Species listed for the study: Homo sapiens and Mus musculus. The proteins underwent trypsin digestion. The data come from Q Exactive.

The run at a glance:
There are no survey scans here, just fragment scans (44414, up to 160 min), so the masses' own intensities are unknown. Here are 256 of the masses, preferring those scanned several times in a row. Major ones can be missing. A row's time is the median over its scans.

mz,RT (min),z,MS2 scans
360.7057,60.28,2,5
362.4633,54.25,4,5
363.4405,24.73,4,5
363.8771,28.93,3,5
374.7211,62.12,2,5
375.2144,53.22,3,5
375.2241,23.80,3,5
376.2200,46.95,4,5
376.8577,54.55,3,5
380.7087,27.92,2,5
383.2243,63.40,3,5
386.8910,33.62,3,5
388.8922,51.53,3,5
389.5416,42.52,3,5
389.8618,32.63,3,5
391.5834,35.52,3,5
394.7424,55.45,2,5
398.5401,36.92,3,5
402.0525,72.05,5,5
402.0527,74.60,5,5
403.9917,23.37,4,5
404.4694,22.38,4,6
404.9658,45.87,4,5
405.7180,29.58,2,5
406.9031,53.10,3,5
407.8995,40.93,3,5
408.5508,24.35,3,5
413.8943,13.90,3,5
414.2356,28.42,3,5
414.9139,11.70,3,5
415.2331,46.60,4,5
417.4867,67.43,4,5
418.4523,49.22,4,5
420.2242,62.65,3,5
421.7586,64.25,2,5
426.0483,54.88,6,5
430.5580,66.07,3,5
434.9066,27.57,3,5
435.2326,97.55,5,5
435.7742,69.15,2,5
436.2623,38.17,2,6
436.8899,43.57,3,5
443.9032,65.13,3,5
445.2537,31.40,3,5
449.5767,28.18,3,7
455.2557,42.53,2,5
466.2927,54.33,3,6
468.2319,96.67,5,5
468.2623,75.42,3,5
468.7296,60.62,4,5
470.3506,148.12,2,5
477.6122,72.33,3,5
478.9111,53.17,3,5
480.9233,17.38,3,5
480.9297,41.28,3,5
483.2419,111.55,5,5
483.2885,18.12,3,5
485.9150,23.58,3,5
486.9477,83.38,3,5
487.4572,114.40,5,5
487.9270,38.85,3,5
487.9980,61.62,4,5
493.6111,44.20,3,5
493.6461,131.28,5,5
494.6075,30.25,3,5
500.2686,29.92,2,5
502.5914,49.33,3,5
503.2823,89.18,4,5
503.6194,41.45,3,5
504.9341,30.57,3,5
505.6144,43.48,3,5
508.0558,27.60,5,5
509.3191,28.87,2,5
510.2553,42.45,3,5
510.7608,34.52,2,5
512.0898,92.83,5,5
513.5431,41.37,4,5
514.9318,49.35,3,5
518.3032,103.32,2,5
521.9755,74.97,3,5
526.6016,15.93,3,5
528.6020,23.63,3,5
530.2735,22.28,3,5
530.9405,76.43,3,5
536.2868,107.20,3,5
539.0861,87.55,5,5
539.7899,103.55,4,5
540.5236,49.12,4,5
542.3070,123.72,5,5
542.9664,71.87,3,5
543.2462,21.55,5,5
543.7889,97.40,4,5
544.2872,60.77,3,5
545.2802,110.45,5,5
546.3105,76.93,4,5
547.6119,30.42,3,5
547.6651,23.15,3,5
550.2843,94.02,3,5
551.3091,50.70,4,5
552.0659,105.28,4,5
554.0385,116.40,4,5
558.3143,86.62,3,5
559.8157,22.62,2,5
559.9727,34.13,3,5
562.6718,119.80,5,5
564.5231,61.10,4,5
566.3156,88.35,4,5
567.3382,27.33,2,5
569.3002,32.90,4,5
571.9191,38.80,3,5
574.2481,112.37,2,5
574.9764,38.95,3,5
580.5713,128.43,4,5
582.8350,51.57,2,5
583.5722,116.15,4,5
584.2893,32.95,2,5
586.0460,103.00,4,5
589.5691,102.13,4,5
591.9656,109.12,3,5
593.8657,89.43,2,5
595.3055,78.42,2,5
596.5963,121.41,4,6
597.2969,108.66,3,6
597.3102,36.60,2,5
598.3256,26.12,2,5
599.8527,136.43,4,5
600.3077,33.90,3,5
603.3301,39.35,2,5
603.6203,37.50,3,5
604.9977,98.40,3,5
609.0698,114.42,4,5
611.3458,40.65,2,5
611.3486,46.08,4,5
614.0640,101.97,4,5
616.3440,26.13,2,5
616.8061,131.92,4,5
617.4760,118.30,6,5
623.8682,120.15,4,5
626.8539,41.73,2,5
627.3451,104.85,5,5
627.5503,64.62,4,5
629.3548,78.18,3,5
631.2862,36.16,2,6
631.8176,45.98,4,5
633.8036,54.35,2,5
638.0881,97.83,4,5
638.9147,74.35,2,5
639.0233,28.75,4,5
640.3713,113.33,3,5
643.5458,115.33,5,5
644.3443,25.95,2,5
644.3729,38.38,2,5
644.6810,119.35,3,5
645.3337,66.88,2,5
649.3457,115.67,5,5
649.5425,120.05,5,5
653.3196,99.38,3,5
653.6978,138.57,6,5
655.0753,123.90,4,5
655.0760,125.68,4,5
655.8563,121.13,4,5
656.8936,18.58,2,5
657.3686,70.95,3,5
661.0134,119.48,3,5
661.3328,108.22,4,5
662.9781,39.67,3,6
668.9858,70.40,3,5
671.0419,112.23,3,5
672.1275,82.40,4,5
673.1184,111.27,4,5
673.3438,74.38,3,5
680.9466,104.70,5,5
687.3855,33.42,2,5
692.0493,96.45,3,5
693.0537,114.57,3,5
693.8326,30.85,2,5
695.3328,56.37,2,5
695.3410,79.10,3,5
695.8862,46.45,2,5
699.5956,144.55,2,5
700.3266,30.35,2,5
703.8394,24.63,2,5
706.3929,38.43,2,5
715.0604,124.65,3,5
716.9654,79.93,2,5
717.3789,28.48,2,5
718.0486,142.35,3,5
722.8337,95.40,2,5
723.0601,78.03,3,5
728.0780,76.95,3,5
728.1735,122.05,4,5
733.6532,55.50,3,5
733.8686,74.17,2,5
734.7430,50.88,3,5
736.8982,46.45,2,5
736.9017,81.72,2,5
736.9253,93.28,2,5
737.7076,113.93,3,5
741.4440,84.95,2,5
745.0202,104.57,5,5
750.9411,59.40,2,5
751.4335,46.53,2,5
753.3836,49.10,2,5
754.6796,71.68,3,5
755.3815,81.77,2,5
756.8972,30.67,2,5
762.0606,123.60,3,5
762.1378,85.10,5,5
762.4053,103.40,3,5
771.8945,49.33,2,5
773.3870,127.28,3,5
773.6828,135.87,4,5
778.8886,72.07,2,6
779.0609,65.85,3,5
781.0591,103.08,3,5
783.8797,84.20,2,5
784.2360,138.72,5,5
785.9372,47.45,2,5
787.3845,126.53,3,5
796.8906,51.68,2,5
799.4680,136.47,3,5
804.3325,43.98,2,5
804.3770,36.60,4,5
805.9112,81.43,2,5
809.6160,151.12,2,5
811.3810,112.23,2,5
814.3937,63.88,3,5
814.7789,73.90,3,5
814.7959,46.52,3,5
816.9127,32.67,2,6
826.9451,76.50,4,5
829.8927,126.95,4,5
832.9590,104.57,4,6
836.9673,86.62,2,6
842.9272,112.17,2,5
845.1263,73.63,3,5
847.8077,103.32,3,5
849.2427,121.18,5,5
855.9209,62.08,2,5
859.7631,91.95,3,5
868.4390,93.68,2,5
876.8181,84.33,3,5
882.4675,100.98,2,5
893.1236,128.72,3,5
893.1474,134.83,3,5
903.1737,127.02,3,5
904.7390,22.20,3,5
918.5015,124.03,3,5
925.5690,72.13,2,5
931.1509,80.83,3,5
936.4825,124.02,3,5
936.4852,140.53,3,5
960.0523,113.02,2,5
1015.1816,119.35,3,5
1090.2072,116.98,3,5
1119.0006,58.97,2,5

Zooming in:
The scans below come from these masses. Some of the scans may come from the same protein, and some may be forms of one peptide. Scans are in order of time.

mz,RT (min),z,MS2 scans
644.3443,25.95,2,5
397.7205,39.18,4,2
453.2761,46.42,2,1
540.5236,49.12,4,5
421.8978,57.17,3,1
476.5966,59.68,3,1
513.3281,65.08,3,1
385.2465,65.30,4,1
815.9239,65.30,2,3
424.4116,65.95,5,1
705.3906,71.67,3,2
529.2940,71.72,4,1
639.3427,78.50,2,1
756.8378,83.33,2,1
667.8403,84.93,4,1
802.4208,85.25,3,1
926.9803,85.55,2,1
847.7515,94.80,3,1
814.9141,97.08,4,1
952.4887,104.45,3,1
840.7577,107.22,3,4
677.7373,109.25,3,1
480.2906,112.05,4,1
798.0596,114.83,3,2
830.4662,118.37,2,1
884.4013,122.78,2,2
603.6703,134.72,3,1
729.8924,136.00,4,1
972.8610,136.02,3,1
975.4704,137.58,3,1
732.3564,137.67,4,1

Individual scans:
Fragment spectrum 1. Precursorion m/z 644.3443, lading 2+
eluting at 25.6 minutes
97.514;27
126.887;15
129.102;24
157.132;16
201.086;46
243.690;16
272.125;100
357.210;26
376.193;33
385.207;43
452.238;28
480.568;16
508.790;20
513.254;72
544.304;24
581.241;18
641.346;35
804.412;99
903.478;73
Peak identities:
376.193,y4
513.254,y5
641.346,y6
804.412,y7
903.478,y8
452.238,y8(2+)
508.790,y9(2+)
544.304,y10(2+)
201.086,b2
272.125,b3
385.207,b4
357.210,a4
Candidates:
#1 AEAIVYKHGSGR, probability 0.99

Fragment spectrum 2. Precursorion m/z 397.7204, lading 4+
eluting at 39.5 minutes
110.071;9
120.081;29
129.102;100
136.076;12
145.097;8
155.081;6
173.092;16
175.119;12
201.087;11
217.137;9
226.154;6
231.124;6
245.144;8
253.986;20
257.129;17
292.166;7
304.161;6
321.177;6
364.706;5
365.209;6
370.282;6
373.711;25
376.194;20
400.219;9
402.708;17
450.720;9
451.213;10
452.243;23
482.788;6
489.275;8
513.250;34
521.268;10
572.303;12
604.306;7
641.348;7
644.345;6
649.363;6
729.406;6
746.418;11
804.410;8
Relative to scan 1, this peptide measures about 300.18 Da heavier. Shared peaks include scan 1's y4, y5, y6, y7 and y8(2+). Moved by the same mass: that scan's b3 to 572.303 (b6 here).
Peak identities:
175.119,y1
376.194,y4
513.250,y5
257.129,y5(2+)
641.348,y6
321.177,y6(2+)
804.410,y7
402.708,y7(2+)
452.243,y8(2+)
644.345,y12(2+)
173.092,b2
572.303,b6
155.081,b2-H2O
145.097,a2
400.219,internal AKAE
110.071,imm. H
136.076,imm. Y
Candidates:
#1 TAKAEAIVYKHGSGR, probability 0.99

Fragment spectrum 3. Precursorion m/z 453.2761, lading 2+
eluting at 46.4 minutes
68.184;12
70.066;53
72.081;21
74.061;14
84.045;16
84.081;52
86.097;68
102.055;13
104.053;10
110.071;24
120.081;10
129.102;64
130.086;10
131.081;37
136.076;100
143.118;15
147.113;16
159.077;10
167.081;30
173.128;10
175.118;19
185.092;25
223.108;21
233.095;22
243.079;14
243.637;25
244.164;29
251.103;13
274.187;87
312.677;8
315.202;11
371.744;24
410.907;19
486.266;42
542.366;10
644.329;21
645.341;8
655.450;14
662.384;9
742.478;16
Peak identities:
147.113,y1
244.164,y2
315.202,y3
542.366,y5
655.450,y6
742.478,y7
371.744,y7(2+)
251.103,b2
662.384,b6
129.102,y1-H2O
130.086,y1-NH3
233.095,b2-H2O
223.108,a2
70.066,imm. P
72.081,imm. V
84.081,imm. K-NH3
86.097,imm. L/I
136.076,imm. Y
Candidates:
#1 YSLKVAPK, probability 0.99

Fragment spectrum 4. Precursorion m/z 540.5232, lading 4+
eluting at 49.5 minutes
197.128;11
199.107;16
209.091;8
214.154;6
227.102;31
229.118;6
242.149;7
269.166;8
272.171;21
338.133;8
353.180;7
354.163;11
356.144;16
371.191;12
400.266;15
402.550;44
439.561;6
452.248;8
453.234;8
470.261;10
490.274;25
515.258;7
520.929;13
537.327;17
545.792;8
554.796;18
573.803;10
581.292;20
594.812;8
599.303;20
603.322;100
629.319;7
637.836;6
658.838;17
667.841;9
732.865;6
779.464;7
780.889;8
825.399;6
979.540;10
Peak identities:
272.171,y2
400.266,y3
537.327,y4
269.166,y4(2+)
779.464,y6
979.540,y8
490.274,y8(2+)
554.796,y9(2+)
603.322,y10(2+)
402.550,y10(3+)
667.841,y11(2+)
780.889,y13(2+)
520.929,y13(3+)
242.149,b2
371.191,b3
470.261,b4
599.303,b5
825.399,b7
545.792,y9-H2O(2+)
594.812,y10-NH3(2+)
658.838,y11-H2O(2+)
353.180,b3-H2O
354.163,b3-NH3
452.248,b4-H2O
453.234,b4-NH3
581.292,b5-H2O
214.154,a2
199.107,internal EP-CO
209.091,internal EP-H2O
227.102,internal EP
229.118,internal EV
338.133,internal EPE-H2O
356.144,internal EPE
Candidates:
#1 QLEVEPEEPEAENKHKPR, probability 0.99

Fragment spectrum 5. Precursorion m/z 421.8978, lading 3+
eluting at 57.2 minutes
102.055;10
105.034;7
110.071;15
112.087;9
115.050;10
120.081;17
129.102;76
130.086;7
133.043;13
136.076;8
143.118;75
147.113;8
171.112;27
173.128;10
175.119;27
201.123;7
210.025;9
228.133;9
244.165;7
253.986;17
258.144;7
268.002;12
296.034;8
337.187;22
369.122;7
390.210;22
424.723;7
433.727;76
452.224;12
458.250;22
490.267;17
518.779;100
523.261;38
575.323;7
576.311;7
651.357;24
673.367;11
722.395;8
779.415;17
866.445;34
Peak identities:
175.119,y1
452.224,y3
523.261,y4
651.357,y5
722.395,y6
779.415,y7
390.210,y7(2+)
866.445,y8
433.727,y8(2+)
490.267,y9(2+)
518.779,y10(2+)
575.323,y11(2+)
115.050,b2
228.133,b3
424.723,y8-H2O(2+)
143.118,internal GL-CO
171.112,internal GL
173.128,internal LS-CO
201.123,internal LS
258.144,internal GLS
112.087,imm. R-NH3
136.076,imm. Y
Candidates:
#1 GGLGLSGAKANYR, probability 0.99

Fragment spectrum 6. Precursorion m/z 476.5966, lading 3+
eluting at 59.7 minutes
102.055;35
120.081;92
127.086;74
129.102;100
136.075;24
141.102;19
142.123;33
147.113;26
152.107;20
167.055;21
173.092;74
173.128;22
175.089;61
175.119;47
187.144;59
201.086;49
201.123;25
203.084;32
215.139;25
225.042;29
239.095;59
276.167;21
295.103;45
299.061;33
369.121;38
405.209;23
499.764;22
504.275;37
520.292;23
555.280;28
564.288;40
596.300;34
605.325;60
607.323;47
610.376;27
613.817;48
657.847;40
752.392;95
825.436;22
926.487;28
Peak identities:
147.113,y1
596.300,y6
926.487,y9
520.292,y10(2+)
607.323,y12(2+)
657.847,y13(2+)
215.139,b2
129.102,y1-H2O
187.144,a2
120.081,imm. F
Candidates:
#1 LTSSLTTKGASSFK, probability 0.99

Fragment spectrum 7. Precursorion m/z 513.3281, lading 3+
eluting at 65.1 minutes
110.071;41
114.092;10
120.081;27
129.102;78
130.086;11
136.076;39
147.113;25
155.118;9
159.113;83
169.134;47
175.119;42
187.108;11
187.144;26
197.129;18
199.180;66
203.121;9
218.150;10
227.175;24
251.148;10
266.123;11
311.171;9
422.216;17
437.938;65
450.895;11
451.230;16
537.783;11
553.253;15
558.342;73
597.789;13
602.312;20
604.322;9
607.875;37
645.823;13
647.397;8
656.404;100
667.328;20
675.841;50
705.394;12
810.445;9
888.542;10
Peak identities:
147.113,y1
218.150,y2
888.542,y8
558.342,y11(2+)
607.875,y12(2+)
656.404,y13(2+)
437.938,y13(3+)
227.175,b2
129.102,y1-H2O
130.086,y1-NH3
647.397,y13-H2O(2+)
199.180,a2
311.171,internal PVGG
Candidates:
#1 ILPVGGIKEKTIAAK, probability 0.90

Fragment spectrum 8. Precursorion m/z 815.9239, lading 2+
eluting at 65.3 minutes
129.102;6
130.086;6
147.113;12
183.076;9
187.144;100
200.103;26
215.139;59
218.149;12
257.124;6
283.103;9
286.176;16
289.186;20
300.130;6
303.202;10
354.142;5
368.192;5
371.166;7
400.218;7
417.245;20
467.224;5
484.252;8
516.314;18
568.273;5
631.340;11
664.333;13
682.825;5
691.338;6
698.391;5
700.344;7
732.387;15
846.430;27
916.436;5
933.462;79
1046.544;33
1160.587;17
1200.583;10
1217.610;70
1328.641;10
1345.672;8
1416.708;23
Peak identities:
147.113,y1
218.149,y2
289.186,y3
417.245,y4
516.314,y5
631.340,y6
732.387,y7
846.430,y8
933.462,y9
1046.544,y10
1160.587,y11
1217.610,y12
1345.672,y13
1416.708,y14
215.139,b2
286.176,b3
129.102,y1-H2O
130.086,y1-NH3
400.218,y4-NH3
916.436,y9-NH3
1200.583,y12-NH3
1328.641,y13-NH3
664.333,y13-H2O(2+)
700.344,y14-NH3(2+)
568.273,b6-NH3
187.144,a2
200.103,internal AQ
257.124,internal AQG
300.130,internal QGN
371.166,internal AQGN
Candidates:
#1 TIAQGNLSNTDVQAAK, probability 0.99

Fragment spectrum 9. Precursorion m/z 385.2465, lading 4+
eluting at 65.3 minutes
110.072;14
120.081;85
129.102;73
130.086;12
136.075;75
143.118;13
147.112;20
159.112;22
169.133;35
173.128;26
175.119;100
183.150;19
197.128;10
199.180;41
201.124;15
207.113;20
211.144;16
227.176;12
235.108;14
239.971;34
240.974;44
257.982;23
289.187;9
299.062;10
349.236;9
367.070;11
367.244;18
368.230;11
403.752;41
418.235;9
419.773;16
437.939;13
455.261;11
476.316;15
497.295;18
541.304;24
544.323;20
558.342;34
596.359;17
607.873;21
Same neutral mass as scan 7, in a different charge state and at about the same time. Shared peaks include scan 7's b2, y1, y11(2+), y12(2+) and y13(3+).
Peak identities:
147.112,y1
289.187,y3
211.144,y6(3+)
558.342,y11(2+)
607.873,y12(2+)
437.939,y13(3+)
227.176,b2
129.102,y1-H2O
130.086,y1-NH3
201.124,y2-NH3
199.180,a2
Candidates:
#1 ILPVGGIKEKTIAAK, probability 0.90

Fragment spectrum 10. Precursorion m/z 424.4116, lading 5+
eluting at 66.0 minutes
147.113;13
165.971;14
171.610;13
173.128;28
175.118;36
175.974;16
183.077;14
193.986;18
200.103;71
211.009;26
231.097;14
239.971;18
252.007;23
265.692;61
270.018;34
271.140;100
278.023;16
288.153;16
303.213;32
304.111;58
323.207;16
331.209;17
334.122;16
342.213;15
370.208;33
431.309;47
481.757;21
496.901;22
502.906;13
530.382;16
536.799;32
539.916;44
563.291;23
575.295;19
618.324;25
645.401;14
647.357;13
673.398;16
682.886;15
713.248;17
Peak identities:
175.118,y1
303.213,y2
431.309,y3
530.382,y4
265.692,y4(2+)
645.401,y5
323.207,y5(2+)
481.757,y8(2+)
563.291,y9(2+)
502.906,y12(3+)
200.103,b2
271.140,b3
370.208,b4
183.077,b2-NH3
342.213,a4
Candidates:
#1 AQAVLEEDHYGMEDVKKR, probability 0.99

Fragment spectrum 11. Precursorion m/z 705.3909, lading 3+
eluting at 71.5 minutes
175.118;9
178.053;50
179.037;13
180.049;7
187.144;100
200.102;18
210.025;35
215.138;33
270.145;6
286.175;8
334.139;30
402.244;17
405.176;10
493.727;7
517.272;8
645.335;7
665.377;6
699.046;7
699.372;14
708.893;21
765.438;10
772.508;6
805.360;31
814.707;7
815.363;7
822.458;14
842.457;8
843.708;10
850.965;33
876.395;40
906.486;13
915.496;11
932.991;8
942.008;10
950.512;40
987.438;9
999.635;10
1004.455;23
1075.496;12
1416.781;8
Relative to scan 8, this peptide measures about 483.32 Da heavier. Recurring here: scan 8's b2 and b3. Moved by the same mass: that scan's y3 to 772.508 (y7 here), y5 to 999.635 (y9 here), y9 to 1416.781 (y13 here).
Peak identities:
772.508,y7
999.635,y9
665.377,y12(2+)
1416.781,y13
708.893,y13(2+)
765.438,y14(2+)
822.458,y15(2+)
850.965,y16(2+)
950.512,y18(2+)
215.138,b2
286.175,b3
842.457,y16-NH3(2+)
906.486,y17-NH3(2+)
942.008,y18-NH3(2+)
187.144,a2
200.102,internal AQ
Candidates:
#1 TIAQGNLSNTDVQAAKNKLK, probability 0.90

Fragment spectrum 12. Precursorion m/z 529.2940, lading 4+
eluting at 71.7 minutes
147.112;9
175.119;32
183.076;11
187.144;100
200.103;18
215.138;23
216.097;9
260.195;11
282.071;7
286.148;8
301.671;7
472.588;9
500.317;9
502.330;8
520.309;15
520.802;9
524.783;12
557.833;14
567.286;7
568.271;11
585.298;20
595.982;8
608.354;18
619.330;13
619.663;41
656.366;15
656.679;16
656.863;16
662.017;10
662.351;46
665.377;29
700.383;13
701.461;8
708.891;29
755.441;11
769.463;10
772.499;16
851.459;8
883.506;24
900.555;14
The same neutral mass as scan 11, at another charge and at about the same time. The peaks in common include scan 11's b2, y7, y12(2+) and y13(2+).
Peak identities:
147.112,y1
260.195,y2
502.330,y4
701.461,y6
772.499,y7
900.555,y8
500.317,y9(2+)
557.833,y10(2+)
608.354,y11(2+)
665.377,y12(2+)
708.891,y13(2+)
215.138,b2
585.298,b6
656.679,b19(3+)
656.366,y12-H2O(2+)
656.863,y12-NH3(2+)
700.383,y13-NH3(2+)
567.286,b6-H2O
568.271,b6-NH3
187.144,a2
524.783,precursor-H2O(4+)
200.103,internal AQ
216.097,internal NT
Candidates:
#1 TIAQGNLSNTDVQAAKNKLK, probability 0.99

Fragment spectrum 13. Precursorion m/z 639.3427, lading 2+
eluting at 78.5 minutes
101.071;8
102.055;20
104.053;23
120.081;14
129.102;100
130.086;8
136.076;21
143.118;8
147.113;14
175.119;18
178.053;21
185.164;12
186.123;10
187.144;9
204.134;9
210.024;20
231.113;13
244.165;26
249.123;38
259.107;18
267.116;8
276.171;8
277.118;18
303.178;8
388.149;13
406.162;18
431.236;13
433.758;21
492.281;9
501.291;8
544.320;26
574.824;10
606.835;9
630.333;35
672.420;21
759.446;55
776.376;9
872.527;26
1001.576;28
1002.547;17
Peak identities:
175.119,y1
303.178,y2
431.236,y3
544.320,y4
672.420,y5
759.446,y6
872.527,y7
1001.576,y8
501.291,y8(2+)
574.824,y9(2+)
277.118,b2
406.162,b3
492.281,y8-H2O(2+)
259.107,b2-H2O
388.149,b3-H2O
102.055,a1
249.123,a2
101.071,imm. Q
120.081,imm. F
Candidates:
#1 EFELSKLQQR, probability 0.90

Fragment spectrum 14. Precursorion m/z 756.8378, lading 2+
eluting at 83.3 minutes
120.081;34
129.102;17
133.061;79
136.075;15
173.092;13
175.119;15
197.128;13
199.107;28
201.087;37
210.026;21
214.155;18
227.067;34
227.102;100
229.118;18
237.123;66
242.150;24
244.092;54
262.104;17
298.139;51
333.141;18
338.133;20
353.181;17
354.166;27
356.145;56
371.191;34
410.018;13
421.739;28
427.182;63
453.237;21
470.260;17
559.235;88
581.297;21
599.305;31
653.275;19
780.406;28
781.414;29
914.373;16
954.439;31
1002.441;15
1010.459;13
Compared with scan 4, the neutral mass is about 646.40 Da lighter. The peaks in common include scan 4's b2, b3, b4 and b5. Moved by the same mass: that scan's y6 to 133.061 (y1 here), y8 to 333.141 (y3 here).
Peak identities:
133.061,y1
262.104,y2
333.141,y3
559.235,y5
914.373,y8
242.150,b2
371.191,b3
470.260,b4
599.305,b5
954.439,b8
244.092,y2-H2O
353.181,b3-H2O
354.166,b3-NH3
453.237,b4-NH3
581.297,b5-H2O
214.155,a2
173.092,internal EA-CO
199.107,internal EP-CO
201.087,internal EA
227.102,internal EP
229.118,internal EV
298.139,internal PEA
338.133,internal EPE-H2O
356.145,internal EPE
427.182,internal EPEA
653.275,internal PEEPEA
Candidates:
#1 QLEVEPEEPEAEN, probability 0.99

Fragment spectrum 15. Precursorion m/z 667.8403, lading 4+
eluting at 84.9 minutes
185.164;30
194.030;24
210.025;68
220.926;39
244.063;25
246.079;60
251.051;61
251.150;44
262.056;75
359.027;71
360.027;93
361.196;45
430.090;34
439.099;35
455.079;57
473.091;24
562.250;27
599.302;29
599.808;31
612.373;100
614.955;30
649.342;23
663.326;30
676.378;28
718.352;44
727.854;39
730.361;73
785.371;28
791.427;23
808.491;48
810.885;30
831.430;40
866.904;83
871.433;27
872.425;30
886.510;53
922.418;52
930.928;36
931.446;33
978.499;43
Peak identities:
791.427,y7
599.302,y11(2+)
663.326,y12(2+)
727.854,y13(2+)
785.371,y14(2+)
866.904,y15(2+)
930.928,y16(2+)
612.373,b5
808.491,b7
922.418,y16-NH3(2+)
599.808,y11(2+) 13C
Candidates:
#1 KQLIEPVQYDEQGMAFSKSEGKR, probability 0.90

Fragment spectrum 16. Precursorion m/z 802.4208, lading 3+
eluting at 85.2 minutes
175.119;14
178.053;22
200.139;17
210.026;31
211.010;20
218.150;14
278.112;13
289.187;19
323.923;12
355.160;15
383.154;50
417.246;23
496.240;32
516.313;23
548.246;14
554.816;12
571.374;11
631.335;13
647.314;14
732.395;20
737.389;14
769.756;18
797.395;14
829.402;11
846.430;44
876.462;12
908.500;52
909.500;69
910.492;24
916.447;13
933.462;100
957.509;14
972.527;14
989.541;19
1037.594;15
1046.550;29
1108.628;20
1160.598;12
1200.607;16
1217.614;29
Compared with scan 8, this peptide measures about 774.41 Da heavier. Recurring here: that scan's y5, y6, y7, y8, y9, y10, y11 and y12. Moved by the same mass: scan 8's b2 to 989.541 (b9 here).
Peak identities:
218.150,y2
289.187,y3
417.246,y4
516.313,y5
631.335,y6
732.395,y7
846.430,y8
933.462,y9
1046.550,y10
1160.598,y11
1217.614,y12
548.246,b5
647.314,b6
876.462,b8
989.541,b9
200.139,y2-H2O
829.402,y8-NH3
916.447,y9-NH3
278.112,internal YN
Candidates:
#1 AAYNQVKTIAQGNLSNTDVQAAK, probability 0.99

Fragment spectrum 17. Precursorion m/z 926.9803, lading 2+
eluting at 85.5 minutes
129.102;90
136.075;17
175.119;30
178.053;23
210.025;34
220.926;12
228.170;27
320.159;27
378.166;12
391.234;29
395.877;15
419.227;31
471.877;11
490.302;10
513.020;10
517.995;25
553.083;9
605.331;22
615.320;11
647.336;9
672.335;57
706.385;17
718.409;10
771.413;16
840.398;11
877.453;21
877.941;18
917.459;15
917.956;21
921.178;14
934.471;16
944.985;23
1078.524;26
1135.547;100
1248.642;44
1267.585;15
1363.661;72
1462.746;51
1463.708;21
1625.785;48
Peak identities:
175.119,y1
615.320,y5
672.335,y6
771.413,y7
934.471,y8
1078.524,y10
1135.547,y11
1248.642,y12
1363.661,y13
1462.746,y14
1625.785,y15
877.453,y16(2+)
228.170,b2
391.234,b3
490.302,b4
605.331,b5
718.409,b6
917.459,y8-NH3
320.159,internal YVG
378.166,internal YVD
136.075,imm. Y
Candidates:
#1 VKYVDLGGSYVGPTQNR, probability 0.99

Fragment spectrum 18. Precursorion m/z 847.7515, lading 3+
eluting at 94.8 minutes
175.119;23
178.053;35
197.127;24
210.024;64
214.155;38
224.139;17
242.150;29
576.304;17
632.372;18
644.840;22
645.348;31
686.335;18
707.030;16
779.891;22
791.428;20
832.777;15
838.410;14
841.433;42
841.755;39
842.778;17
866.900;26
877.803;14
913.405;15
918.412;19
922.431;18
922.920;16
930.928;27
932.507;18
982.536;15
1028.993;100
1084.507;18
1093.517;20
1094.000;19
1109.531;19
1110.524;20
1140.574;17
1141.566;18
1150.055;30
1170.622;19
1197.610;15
Peak identities:
175.119,y1
576.304,y5
791.428,y7
1140.574,y10
1197.610,y11
866.900,y15(2+)
930.928,y16(2+)
1028.993,y18(2+)
1093.517,y19(2+)
1150.055,y20(2+)
242.150,b2
922.431,y16-NH3(2+)
1084.507,y19-H2O(2+)
224.139,b2-H2O
1110.524,b20-H2O(2+)
214.155,a2
841.755,precursor-NH3(3+)
197.127,internal PV
Candidates:
#1 QLIEPVQYDEQGMAFSKSEGKR via the M+1 peak, probability 0.90

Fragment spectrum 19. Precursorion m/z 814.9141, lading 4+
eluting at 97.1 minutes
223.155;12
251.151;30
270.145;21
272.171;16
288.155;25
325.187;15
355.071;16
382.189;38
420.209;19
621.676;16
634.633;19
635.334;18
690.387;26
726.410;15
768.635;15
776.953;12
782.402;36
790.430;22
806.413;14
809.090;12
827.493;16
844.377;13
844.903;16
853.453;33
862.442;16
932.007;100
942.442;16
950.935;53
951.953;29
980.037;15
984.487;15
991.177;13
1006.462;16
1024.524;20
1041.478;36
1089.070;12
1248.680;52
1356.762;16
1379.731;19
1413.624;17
Peak identities:
420.209,y4
635.334,y6
782.402,y7
853.453,y8
984.487,y9
1413.624,y13
950.935,y17(2+)
288.155,b3
1356.762,b12
776.953,b14(2+)
980.037,b17(2+)
844.377,y15-NH3(2+)
942.442,y17-NH3(2+)
1006.462,y18-H2O(2+)
270.145,b3-H2O
325.187,internal PVQ
Candidates:
#1 SVTLESKKQLIEPVQYDEQGMAFSKSEGK, probability 0.90

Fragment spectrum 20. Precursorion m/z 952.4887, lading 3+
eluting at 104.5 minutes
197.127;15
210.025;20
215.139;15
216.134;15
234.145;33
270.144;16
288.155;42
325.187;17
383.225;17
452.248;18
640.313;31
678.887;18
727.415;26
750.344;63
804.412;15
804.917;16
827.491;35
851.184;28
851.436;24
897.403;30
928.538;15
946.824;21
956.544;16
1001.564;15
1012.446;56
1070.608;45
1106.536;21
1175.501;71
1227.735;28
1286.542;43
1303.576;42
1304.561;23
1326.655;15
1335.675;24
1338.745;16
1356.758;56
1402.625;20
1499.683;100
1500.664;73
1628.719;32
Against scan 19, the neutral mass is about 401.18 Da lighter. Recurring here: scan 19's b3 and b12. Moved by the same mass, divided by the ion's charge: that scan's y6 to 234.145 (y2 here), y13 to 1012.446 (y9 here), y17(2+) to 750.344 (y13(2+) here).
Peak identities:
234.145,y2
452.248,y4
640.313,y6
897.403,y8
1012.446,y9
1175.501,y10
1303.576,y11
1402.625,y12
1499.683,y13
750.344,y13(2+)
1628.719,y14
288.155,b3
1001.564,b9
1227.735,b11
1356.758,b12
678.887,b12(2+)
727.415,b13(2+)
216.134,y2-H2O
1286.542,y11-NH3
1326.655,y23-NH3(2+)
270.144,b3-H2O
383.225,b4-H2O
1338.745,b12-H2O
946.824,precursor-NH3(3+)
197.127,internal PV
215.139,internal TL
325.187,internal PVQ
Candidates:
#1 SVTLESKKQLIEPVQYDEQGMAFSK, probability 0.99

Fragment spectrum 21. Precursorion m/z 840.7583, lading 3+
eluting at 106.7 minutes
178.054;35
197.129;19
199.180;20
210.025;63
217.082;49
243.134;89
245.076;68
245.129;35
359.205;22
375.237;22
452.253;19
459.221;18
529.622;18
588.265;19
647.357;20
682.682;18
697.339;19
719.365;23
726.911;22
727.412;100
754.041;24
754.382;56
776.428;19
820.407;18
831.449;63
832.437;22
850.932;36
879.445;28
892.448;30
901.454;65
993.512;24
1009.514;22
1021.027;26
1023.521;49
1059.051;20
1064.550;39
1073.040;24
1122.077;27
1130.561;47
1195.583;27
Peak identities:
719.365,y6
820.407,y7
375.237,b3
647.357,b6
993.512,b9
1064.550,b10
697.339,b14(2+)
850.932,b17(2+)
901.454,b18(2+)
1023.521,b20(2+)
1073.040,b21(2+)
1130.561,b22(2+)
243.134,y2-H2O
892.448,b18-H2O(2+)
459.221,internal PFVD
588.265,internal PFVDE
Candidates:
#1 KFVSGQKSMAASGNLGHTPFVDEL, probability 0.90

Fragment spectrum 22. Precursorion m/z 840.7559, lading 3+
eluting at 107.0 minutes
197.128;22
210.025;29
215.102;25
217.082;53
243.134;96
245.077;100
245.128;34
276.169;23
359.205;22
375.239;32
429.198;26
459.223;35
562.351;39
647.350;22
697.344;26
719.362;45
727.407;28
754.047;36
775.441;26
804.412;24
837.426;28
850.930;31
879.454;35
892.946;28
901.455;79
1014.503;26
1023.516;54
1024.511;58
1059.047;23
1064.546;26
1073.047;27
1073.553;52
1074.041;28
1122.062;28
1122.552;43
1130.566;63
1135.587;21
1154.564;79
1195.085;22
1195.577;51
Same precursor as scan 21 and at about the same time. Shared peaks include that scan's b10, b14(2+), b17(2+), b18(2+), b20(2+), b21(2+), b22(2+) and y6.
Peak identities:
719.362,y6
276.169,b2
375.239,b3
647.350,b6
775.441,b7
1064.546,b10
1135.587,b11
697.344,b14(2+)
850.930,b17(2+)
901.455,b18(2+)
1023.516,b20(2+)
1073.047,b21(2+)
1130.566,b22(2+)
1195.085,b23(2+)
243.134,y2-H2O
892.946,b18-NH3(2+)
1122.062,b22-NH3(2+)
215.102,internal VD
217.082,internal DE-CO
245.077,internal DE
245.128,internal PF
459.223,internal PFVD
1073.553,b21(2+) 13C
1195.577,b23(2+) 13C
Candidates:
#1 KFVSGQKSMAASGNLGHTPFVDEL, probability 0.99

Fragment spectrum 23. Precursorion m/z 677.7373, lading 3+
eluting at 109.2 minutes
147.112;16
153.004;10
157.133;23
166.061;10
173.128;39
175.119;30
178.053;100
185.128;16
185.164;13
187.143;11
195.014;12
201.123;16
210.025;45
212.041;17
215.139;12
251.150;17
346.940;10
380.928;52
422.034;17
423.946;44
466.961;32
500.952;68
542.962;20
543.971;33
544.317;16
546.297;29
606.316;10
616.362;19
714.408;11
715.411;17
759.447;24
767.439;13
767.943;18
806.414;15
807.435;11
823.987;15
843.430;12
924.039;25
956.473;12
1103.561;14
Compared with scan 13, the neutral mass is about 753.52 Da heavier. Recurring here: scan 13's y1, y4 and y6.
Peak identities:
175.119,y1
544.317,y4
759.447,y6
767.439,y12(2+)
823.987,y13(2+)
924.039,y15(2+)
616.362,y15(3+)
185.128,b2
157.133,a2
767.943,y12(2+) 13C
Candidates:
#1 ALSLLKKEFELSKLQQR, probability 0.90

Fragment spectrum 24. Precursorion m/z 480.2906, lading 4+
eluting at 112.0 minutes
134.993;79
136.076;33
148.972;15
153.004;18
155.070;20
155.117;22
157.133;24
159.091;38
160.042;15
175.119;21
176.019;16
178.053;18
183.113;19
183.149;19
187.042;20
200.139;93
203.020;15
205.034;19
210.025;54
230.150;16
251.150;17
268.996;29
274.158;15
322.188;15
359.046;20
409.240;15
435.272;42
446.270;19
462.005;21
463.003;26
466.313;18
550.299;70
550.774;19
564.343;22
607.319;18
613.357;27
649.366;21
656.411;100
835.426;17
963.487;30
Peak identities:
175.119,y1
446.270,y4
656.411,y6
613.357,y11(2+)
409.240,y11(3+)
564.343,y15(3+)
200.139,a2
466.313,internal PRLV
159.091,imm. W
Candidates:
#1 NIPRLVPGWTKPITIGR, probability 0.90
Likely also present: NLLHQDAVDLFR (3+), giving y2 322.188, y3 435.272, y4 550.299, y5 649.366, y7 835.426, y8 963.487

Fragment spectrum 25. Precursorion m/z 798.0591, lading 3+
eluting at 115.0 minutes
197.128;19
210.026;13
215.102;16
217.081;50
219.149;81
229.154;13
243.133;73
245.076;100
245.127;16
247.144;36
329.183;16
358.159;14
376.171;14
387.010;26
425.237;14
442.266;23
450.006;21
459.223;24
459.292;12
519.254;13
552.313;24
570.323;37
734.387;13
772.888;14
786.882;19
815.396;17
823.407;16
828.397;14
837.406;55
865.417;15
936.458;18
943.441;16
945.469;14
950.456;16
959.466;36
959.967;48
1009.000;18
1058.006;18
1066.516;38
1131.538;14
Compared with scan 22, the neutral mass is about 128.09 Da lighter. Shifted by that mass, divided by the ion's charge: scan 22's b3 to 247.144 (b2 here), b6 to 519.254 (b5 here), b10 to 936.458 (b9 here), b17(2+) to 786.882 (b16(2+) here), b18(2+) to 837.406 (b17(2+) here).
Peak identities:
376.171,y3
247.144,b2
519.254,b5
734.387,b7
865.417,b8
936.458,b9
786.882,b16(2+)
837.406,b17(2+)
959.466,b19(2+)
1009.000,b20(2+)
1066.516,b21(2+)
243.133,y2-H2O
358.159,y3-H2O
828.397,b17-H2O(2+)
950.456,b19-H2O(2+)
1058.006,b21-NH3(2+)
219.149,a2
215.102,internal VD
217.081,internal DE-CO
245.076,internal DE
245.127,internal PF
459.223,internal PFVD
959.967,b19(2+) 13C
Candidates:
#1 FVSGQKSMAASGNLGHTPFVDEL, probability 0.90

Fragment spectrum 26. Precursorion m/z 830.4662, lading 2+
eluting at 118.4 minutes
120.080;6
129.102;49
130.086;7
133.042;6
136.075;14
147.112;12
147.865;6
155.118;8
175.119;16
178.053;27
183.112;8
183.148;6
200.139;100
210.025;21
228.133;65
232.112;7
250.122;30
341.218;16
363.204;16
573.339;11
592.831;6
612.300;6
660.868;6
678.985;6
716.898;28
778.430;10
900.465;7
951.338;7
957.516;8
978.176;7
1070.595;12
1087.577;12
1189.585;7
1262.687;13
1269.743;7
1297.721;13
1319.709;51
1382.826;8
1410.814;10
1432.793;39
Peak identities:
147.112,y1
250.122,y2
363.204,y3
573.339,y5
1262.687,y11
1319.709,y12
1432.793,y13
716.898,y13(2+)
228.133,b2
341.218,b3
1087.577,b10
592.831,b11(2+)
1297.721,b12
1410.814,b13
129.102,y1-H2O
130.086,y1-NH3
232.112,y2-H2O
200.139,a2
120.080,imm. F
Candidates:
#1 NILGGTVFREPIICK, probability 0.99

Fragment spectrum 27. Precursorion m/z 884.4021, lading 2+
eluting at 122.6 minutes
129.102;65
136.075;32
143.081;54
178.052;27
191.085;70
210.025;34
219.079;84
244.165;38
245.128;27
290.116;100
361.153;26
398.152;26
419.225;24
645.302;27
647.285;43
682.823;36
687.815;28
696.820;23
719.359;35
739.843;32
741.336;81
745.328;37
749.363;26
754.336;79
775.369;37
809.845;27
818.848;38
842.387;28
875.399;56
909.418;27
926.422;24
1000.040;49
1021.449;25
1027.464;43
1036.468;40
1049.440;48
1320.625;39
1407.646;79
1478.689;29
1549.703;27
Peak identities:
398.152,y3
741.336,y6
842.387,y7
1036.468,y9
1320.625,y12
1407.646,y13
1478.689,y14
739.843,y14(2+)
1549.703,y15
775.369,y15(2+)
219.079,b2
290.116,b3
361.153,b4
926.422,b10
1027.464,b11
754.336,b15(2+)
818.848,b16(2+)
745.328,b15-H2O(2+)
809.845,b16-H2O(2+)
191.085,a2
875.399,precursor-H2O(2+)
143.081,internal AA
245.128,internal PF
Candidates:
#1 SMAASGNLGHTPFVDEL, carrying a sodium ion in place of a proton (+21.982 Da) at an undetermined site, probability 0.90

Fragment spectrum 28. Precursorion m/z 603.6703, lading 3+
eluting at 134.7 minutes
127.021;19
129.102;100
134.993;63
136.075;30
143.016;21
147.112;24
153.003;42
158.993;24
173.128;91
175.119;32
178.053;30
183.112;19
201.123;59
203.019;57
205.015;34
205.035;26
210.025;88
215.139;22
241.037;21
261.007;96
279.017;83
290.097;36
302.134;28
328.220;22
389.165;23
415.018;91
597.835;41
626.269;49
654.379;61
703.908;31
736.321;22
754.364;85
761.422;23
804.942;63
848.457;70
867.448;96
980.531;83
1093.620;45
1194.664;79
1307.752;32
Peak identities:
175.119,y1
626.269,y4
754.364,y5
867.448,y6
980.531,y7
1093.620,y8
1194.664,y9
597.835,y9(2+)
1307.752,y10
654.379,y10(2+)
703.908,y11(2+)
761.422,y12(2+)
804.942,y13(2+)
848.457,y14(2+)
201.123,b2
183.112,b2-H2O
173.128,a2
215.139,internal LT
290.097,internal SSD
302.134,internal SDV
328.220,internal LTL
389.165,internal SSDV
136.075,imm. Y
Candidates:
#1 LSSDVLTLLIKQYC[Carbamidomethyl]R, probability 0.99

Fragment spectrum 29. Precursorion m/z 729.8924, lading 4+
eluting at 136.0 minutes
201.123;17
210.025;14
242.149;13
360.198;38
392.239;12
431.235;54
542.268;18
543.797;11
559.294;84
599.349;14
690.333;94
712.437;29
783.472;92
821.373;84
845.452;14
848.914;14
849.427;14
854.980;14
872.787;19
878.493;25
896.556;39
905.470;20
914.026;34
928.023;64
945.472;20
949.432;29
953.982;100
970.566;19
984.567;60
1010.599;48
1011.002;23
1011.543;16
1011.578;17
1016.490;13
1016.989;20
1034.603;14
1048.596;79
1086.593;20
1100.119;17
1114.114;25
Peak identities:
360.198,y3
431.235,y4
559.294,y5
690.333,y6
821.373,y7
949.432,y8
848.914,y14(2+)
953.982,y16(2+)
1011.002,y17(2+)
599.349,b5
712.437,b6
783.472,b7
392.239,b7(2+)
896.556,b8
1010.599,b9
878.493,b15(2+)
928.023,b16(2+)
984.567,b17(2+)
1048.596,b18(2+)
1114.114,b19(2+)
542.268,y5-NH3
945.472,y16-NH3(2+)
242.149,internal LQ
Candidates:
#1 TIRDIIALNPLYRESVLQMMQAGQR, probability 0.99

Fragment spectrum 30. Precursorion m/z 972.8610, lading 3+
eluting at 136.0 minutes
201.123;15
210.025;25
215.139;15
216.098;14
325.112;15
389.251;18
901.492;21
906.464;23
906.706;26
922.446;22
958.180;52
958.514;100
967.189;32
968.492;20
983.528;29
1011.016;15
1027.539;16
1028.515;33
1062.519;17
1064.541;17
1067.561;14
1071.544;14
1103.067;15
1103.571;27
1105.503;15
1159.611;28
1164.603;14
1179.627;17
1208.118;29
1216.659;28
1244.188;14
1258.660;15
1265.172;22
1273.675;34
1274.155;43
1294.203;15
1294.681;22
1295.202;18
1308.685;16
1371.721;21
Peak identities:
1062.519,y9
1011.016,y17(2+)
1067.561,y18(2+)
1103.067,y19(2+)
1159.611,y20(2+)
1273.675,y22(2+)
215.139,b2
1179.627,b20(2+)
1371.721,b24(2+)
1265.172,y22-NH3(2+)
967.189,precursor-NH3(3+)
1103.571,y19(2+) 13C
Candidates:
#1 TIRDIIALNPLYRESVLQMMQAGQR, probability 0.90

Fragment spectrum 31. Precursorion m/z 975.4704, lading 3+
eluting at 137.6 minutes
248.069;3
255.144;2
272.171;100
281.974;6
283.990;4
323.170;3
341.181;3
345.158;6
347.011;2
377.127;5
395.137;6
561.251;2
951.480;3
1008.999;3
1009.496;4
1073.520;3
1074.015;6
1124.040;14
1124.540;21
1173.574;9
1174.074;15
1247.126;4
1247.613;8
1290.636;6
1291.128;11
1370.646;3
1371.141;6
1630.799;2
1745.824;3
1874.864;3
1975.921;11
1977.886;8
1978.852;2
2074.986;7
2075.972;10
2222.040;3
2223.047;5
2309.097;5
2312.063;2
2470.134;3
Peak identities:
272.171,y2
951.480,y16(2+)
1008.999,y17(2+)
1073.520,y18(2+)
1124.040,y19(2+)
1173.574,y20(2+)
1247.126,y21(2+)
1290.636,y22(2+)
1370.646,y23(2+)
345.158,b3
2223.047,b19
255.144,y2-NH3
561.251,b5-H2O
248.069,internal C[Carbamidomethyl]S
377.127,internal C[Carbamidomethyl]SF-H2O
395.137,internal C[Carbamidomethyl]SF
1009.496,y17(2+) 13C
1074.015,y18(2+) 13C
1124.540,y19(2+) 13C
1174.074,y20(2+) 13C
1291.128,y22(2+) 13C
1371.141,y23(2+) 13C
Candidates:
#1 ALC[Carbamidomethyl]SFVTEDEVEWMRQAGLLTTDPR, probability 0.90

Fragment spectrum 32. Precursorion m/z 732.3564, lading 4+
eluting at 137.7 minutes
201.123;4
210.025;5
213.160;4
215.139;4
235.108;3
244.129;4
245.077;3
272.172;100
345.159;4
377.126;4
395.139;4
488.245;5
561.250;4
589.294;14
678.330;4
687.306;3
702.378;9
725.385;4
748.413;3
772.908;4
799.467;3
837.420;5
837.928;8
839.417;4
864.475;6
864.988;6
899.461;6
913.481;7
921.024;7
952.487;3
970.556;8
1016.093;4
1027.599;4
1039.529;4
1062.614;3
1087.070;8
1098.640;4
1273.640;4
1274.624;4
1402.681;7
Peak identities:
272.172,y2
488.245,y4
589.294,y5
702.378,y6
772.908,y13(2+)
837.420,y14(2+)
345.159,b3
678.330,b6
561.250,b5-H2O
201.123,internal VT
215.139,internal LT
235.108,internal SF
245.077,internal ED
377.126,internal C[Carbamidomethyl]SF-H2O
395.139,internal C[Carbamidomethyl]SF
837.928,y14(2+) 13C
Candidates:
#1 ALC[Carbamidomethyl]SFVTEDEVEWMRQAGLLTTDPR via the M+2 peak, probability 0.90

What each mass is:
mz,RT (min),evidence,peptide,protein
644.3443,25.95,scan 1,AEAIVYKHGSGR,MRPS9
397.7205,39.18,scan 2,TAKAEAIVYKHGSGR,MRPS9
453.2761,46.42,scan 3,YSLKVAPK,UQCRC2
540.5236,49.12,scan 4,QLEVEPEEPEAENKHKPR,LONP1
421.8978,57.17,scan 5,GGLGLSGAKANYR,UQCRC2
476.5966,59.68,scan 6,LTSSLTTKGASSFK,UQCRC2
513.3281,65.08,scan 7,ILPVGGIKEKTIAAK,LONP1
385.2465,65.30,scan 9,ILPVGGIKEKTIAAK,LONP1
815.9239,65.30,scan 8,TIAQGNLSNTDVQAAK,UQCRC2
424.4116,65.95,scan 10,AQAVLEEDHYGMEDVKKR,LONP1
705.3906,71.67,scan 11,TIAQGNLSNTDVQAAKNKLK,UQCRC2
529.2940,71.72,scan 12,TIAQGNLSNTDVQAAKNKLK,UQCRC2
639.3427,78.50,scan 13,EFELSKLQQR,LONP1
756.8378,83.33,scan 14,QLEVEPEEPEAEN,LONP1
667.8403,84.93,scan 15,KQLIEPVQYDEQGMAFSKSEGKR,MRPS9
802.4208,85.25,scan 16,AAYNQVKTIAQGNLSNTDVQAAK,UQCRC2
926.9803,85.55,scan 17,VKYVDLGGSYVGPTQNR,MAOB
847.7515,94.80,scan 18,QLIEPVQYDEQGMAFSKSEGKR via the M+1 peak,MRPS9
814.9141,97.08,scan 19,SVTLESKKQLIEPVQYDEQGMAFSKSEGK,MRPS9
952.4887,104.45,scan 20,SVTLESKKQLIEPVQYDEQGMAFSK,MRPS9
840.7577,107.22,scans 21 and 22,KFVSGQKSMAASGNLGHTPFVDEL,UQCRC2
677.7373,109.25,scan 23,ALSLLKKEFELSKLQQR,LONP1
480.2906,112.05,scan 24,NIPRLVPGWTKPITIGR,IDH2
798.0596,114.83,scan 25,FVSGQKSMAASGNLGHTPFVDEL,UQCRC2
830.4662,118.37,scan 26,NILGGTVFREPIICK,IDH2
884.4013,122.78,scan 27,"SMAASGNLGHTPFVDEL and a sodium ion in place of a proton (+21.982 Da), position not fixed by the fragments",UQCRC2
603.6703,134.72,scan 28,LSSDVLTLLIKQYC[Carbamidomethyl]R,LONP1
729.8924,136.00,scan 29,TIRDIIALNPLYRESVLQMMQAGQR,LONP1
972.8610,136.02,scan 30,TIRDIIALNPLYRESVLQMMQAGQR,LONP1
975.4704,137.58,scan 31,ALC[Carbamidomethyl]SFVTEDEVEWMRQAGLLTTDPR,MRPS9
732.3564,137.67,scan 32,ALC[Carbamidomethyl]SFVTEDEVEWMRQAGLLTTDPR via the M+2 peak,MRPS9

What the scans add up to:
- Scans 1, 2, 15, 18, 19, 20, 31 and 32: 7 peptides of Small ribosomal subunit protein uS9m (MRPS9, P82933). These scans cover residues 247-276, 278-292 and 351-375 of its 396 residues.
- Scans 3, 5, 6, 8, 11, 12, 16, 21, 22, 25 and 27: 9 peptides of Cytochrome b-c1 complex subunit 2, mitochondrial (UQCRC2, P22695). These scans cover residues 14-21, 85-98, 242-254, 353-379 and 430-453 of its 453 residues.
- Scans 4, 7, 9, 10, 13, 14, 23, 28, 29 and 30: 8 peptides of Lon protease homolog, mitochondrial (LONP1, P36776). These scans cover residues 219-236, 299-323, 362-378, 483-500, 691-705 and 889-903 of its 959 residues.
- Scans 24 and 26: 2 peptides of Isocitrate dehydrogenase [NADP], mitochondrial (IDH2, P48735). These scans cover residues 141-172 of its 452 residues.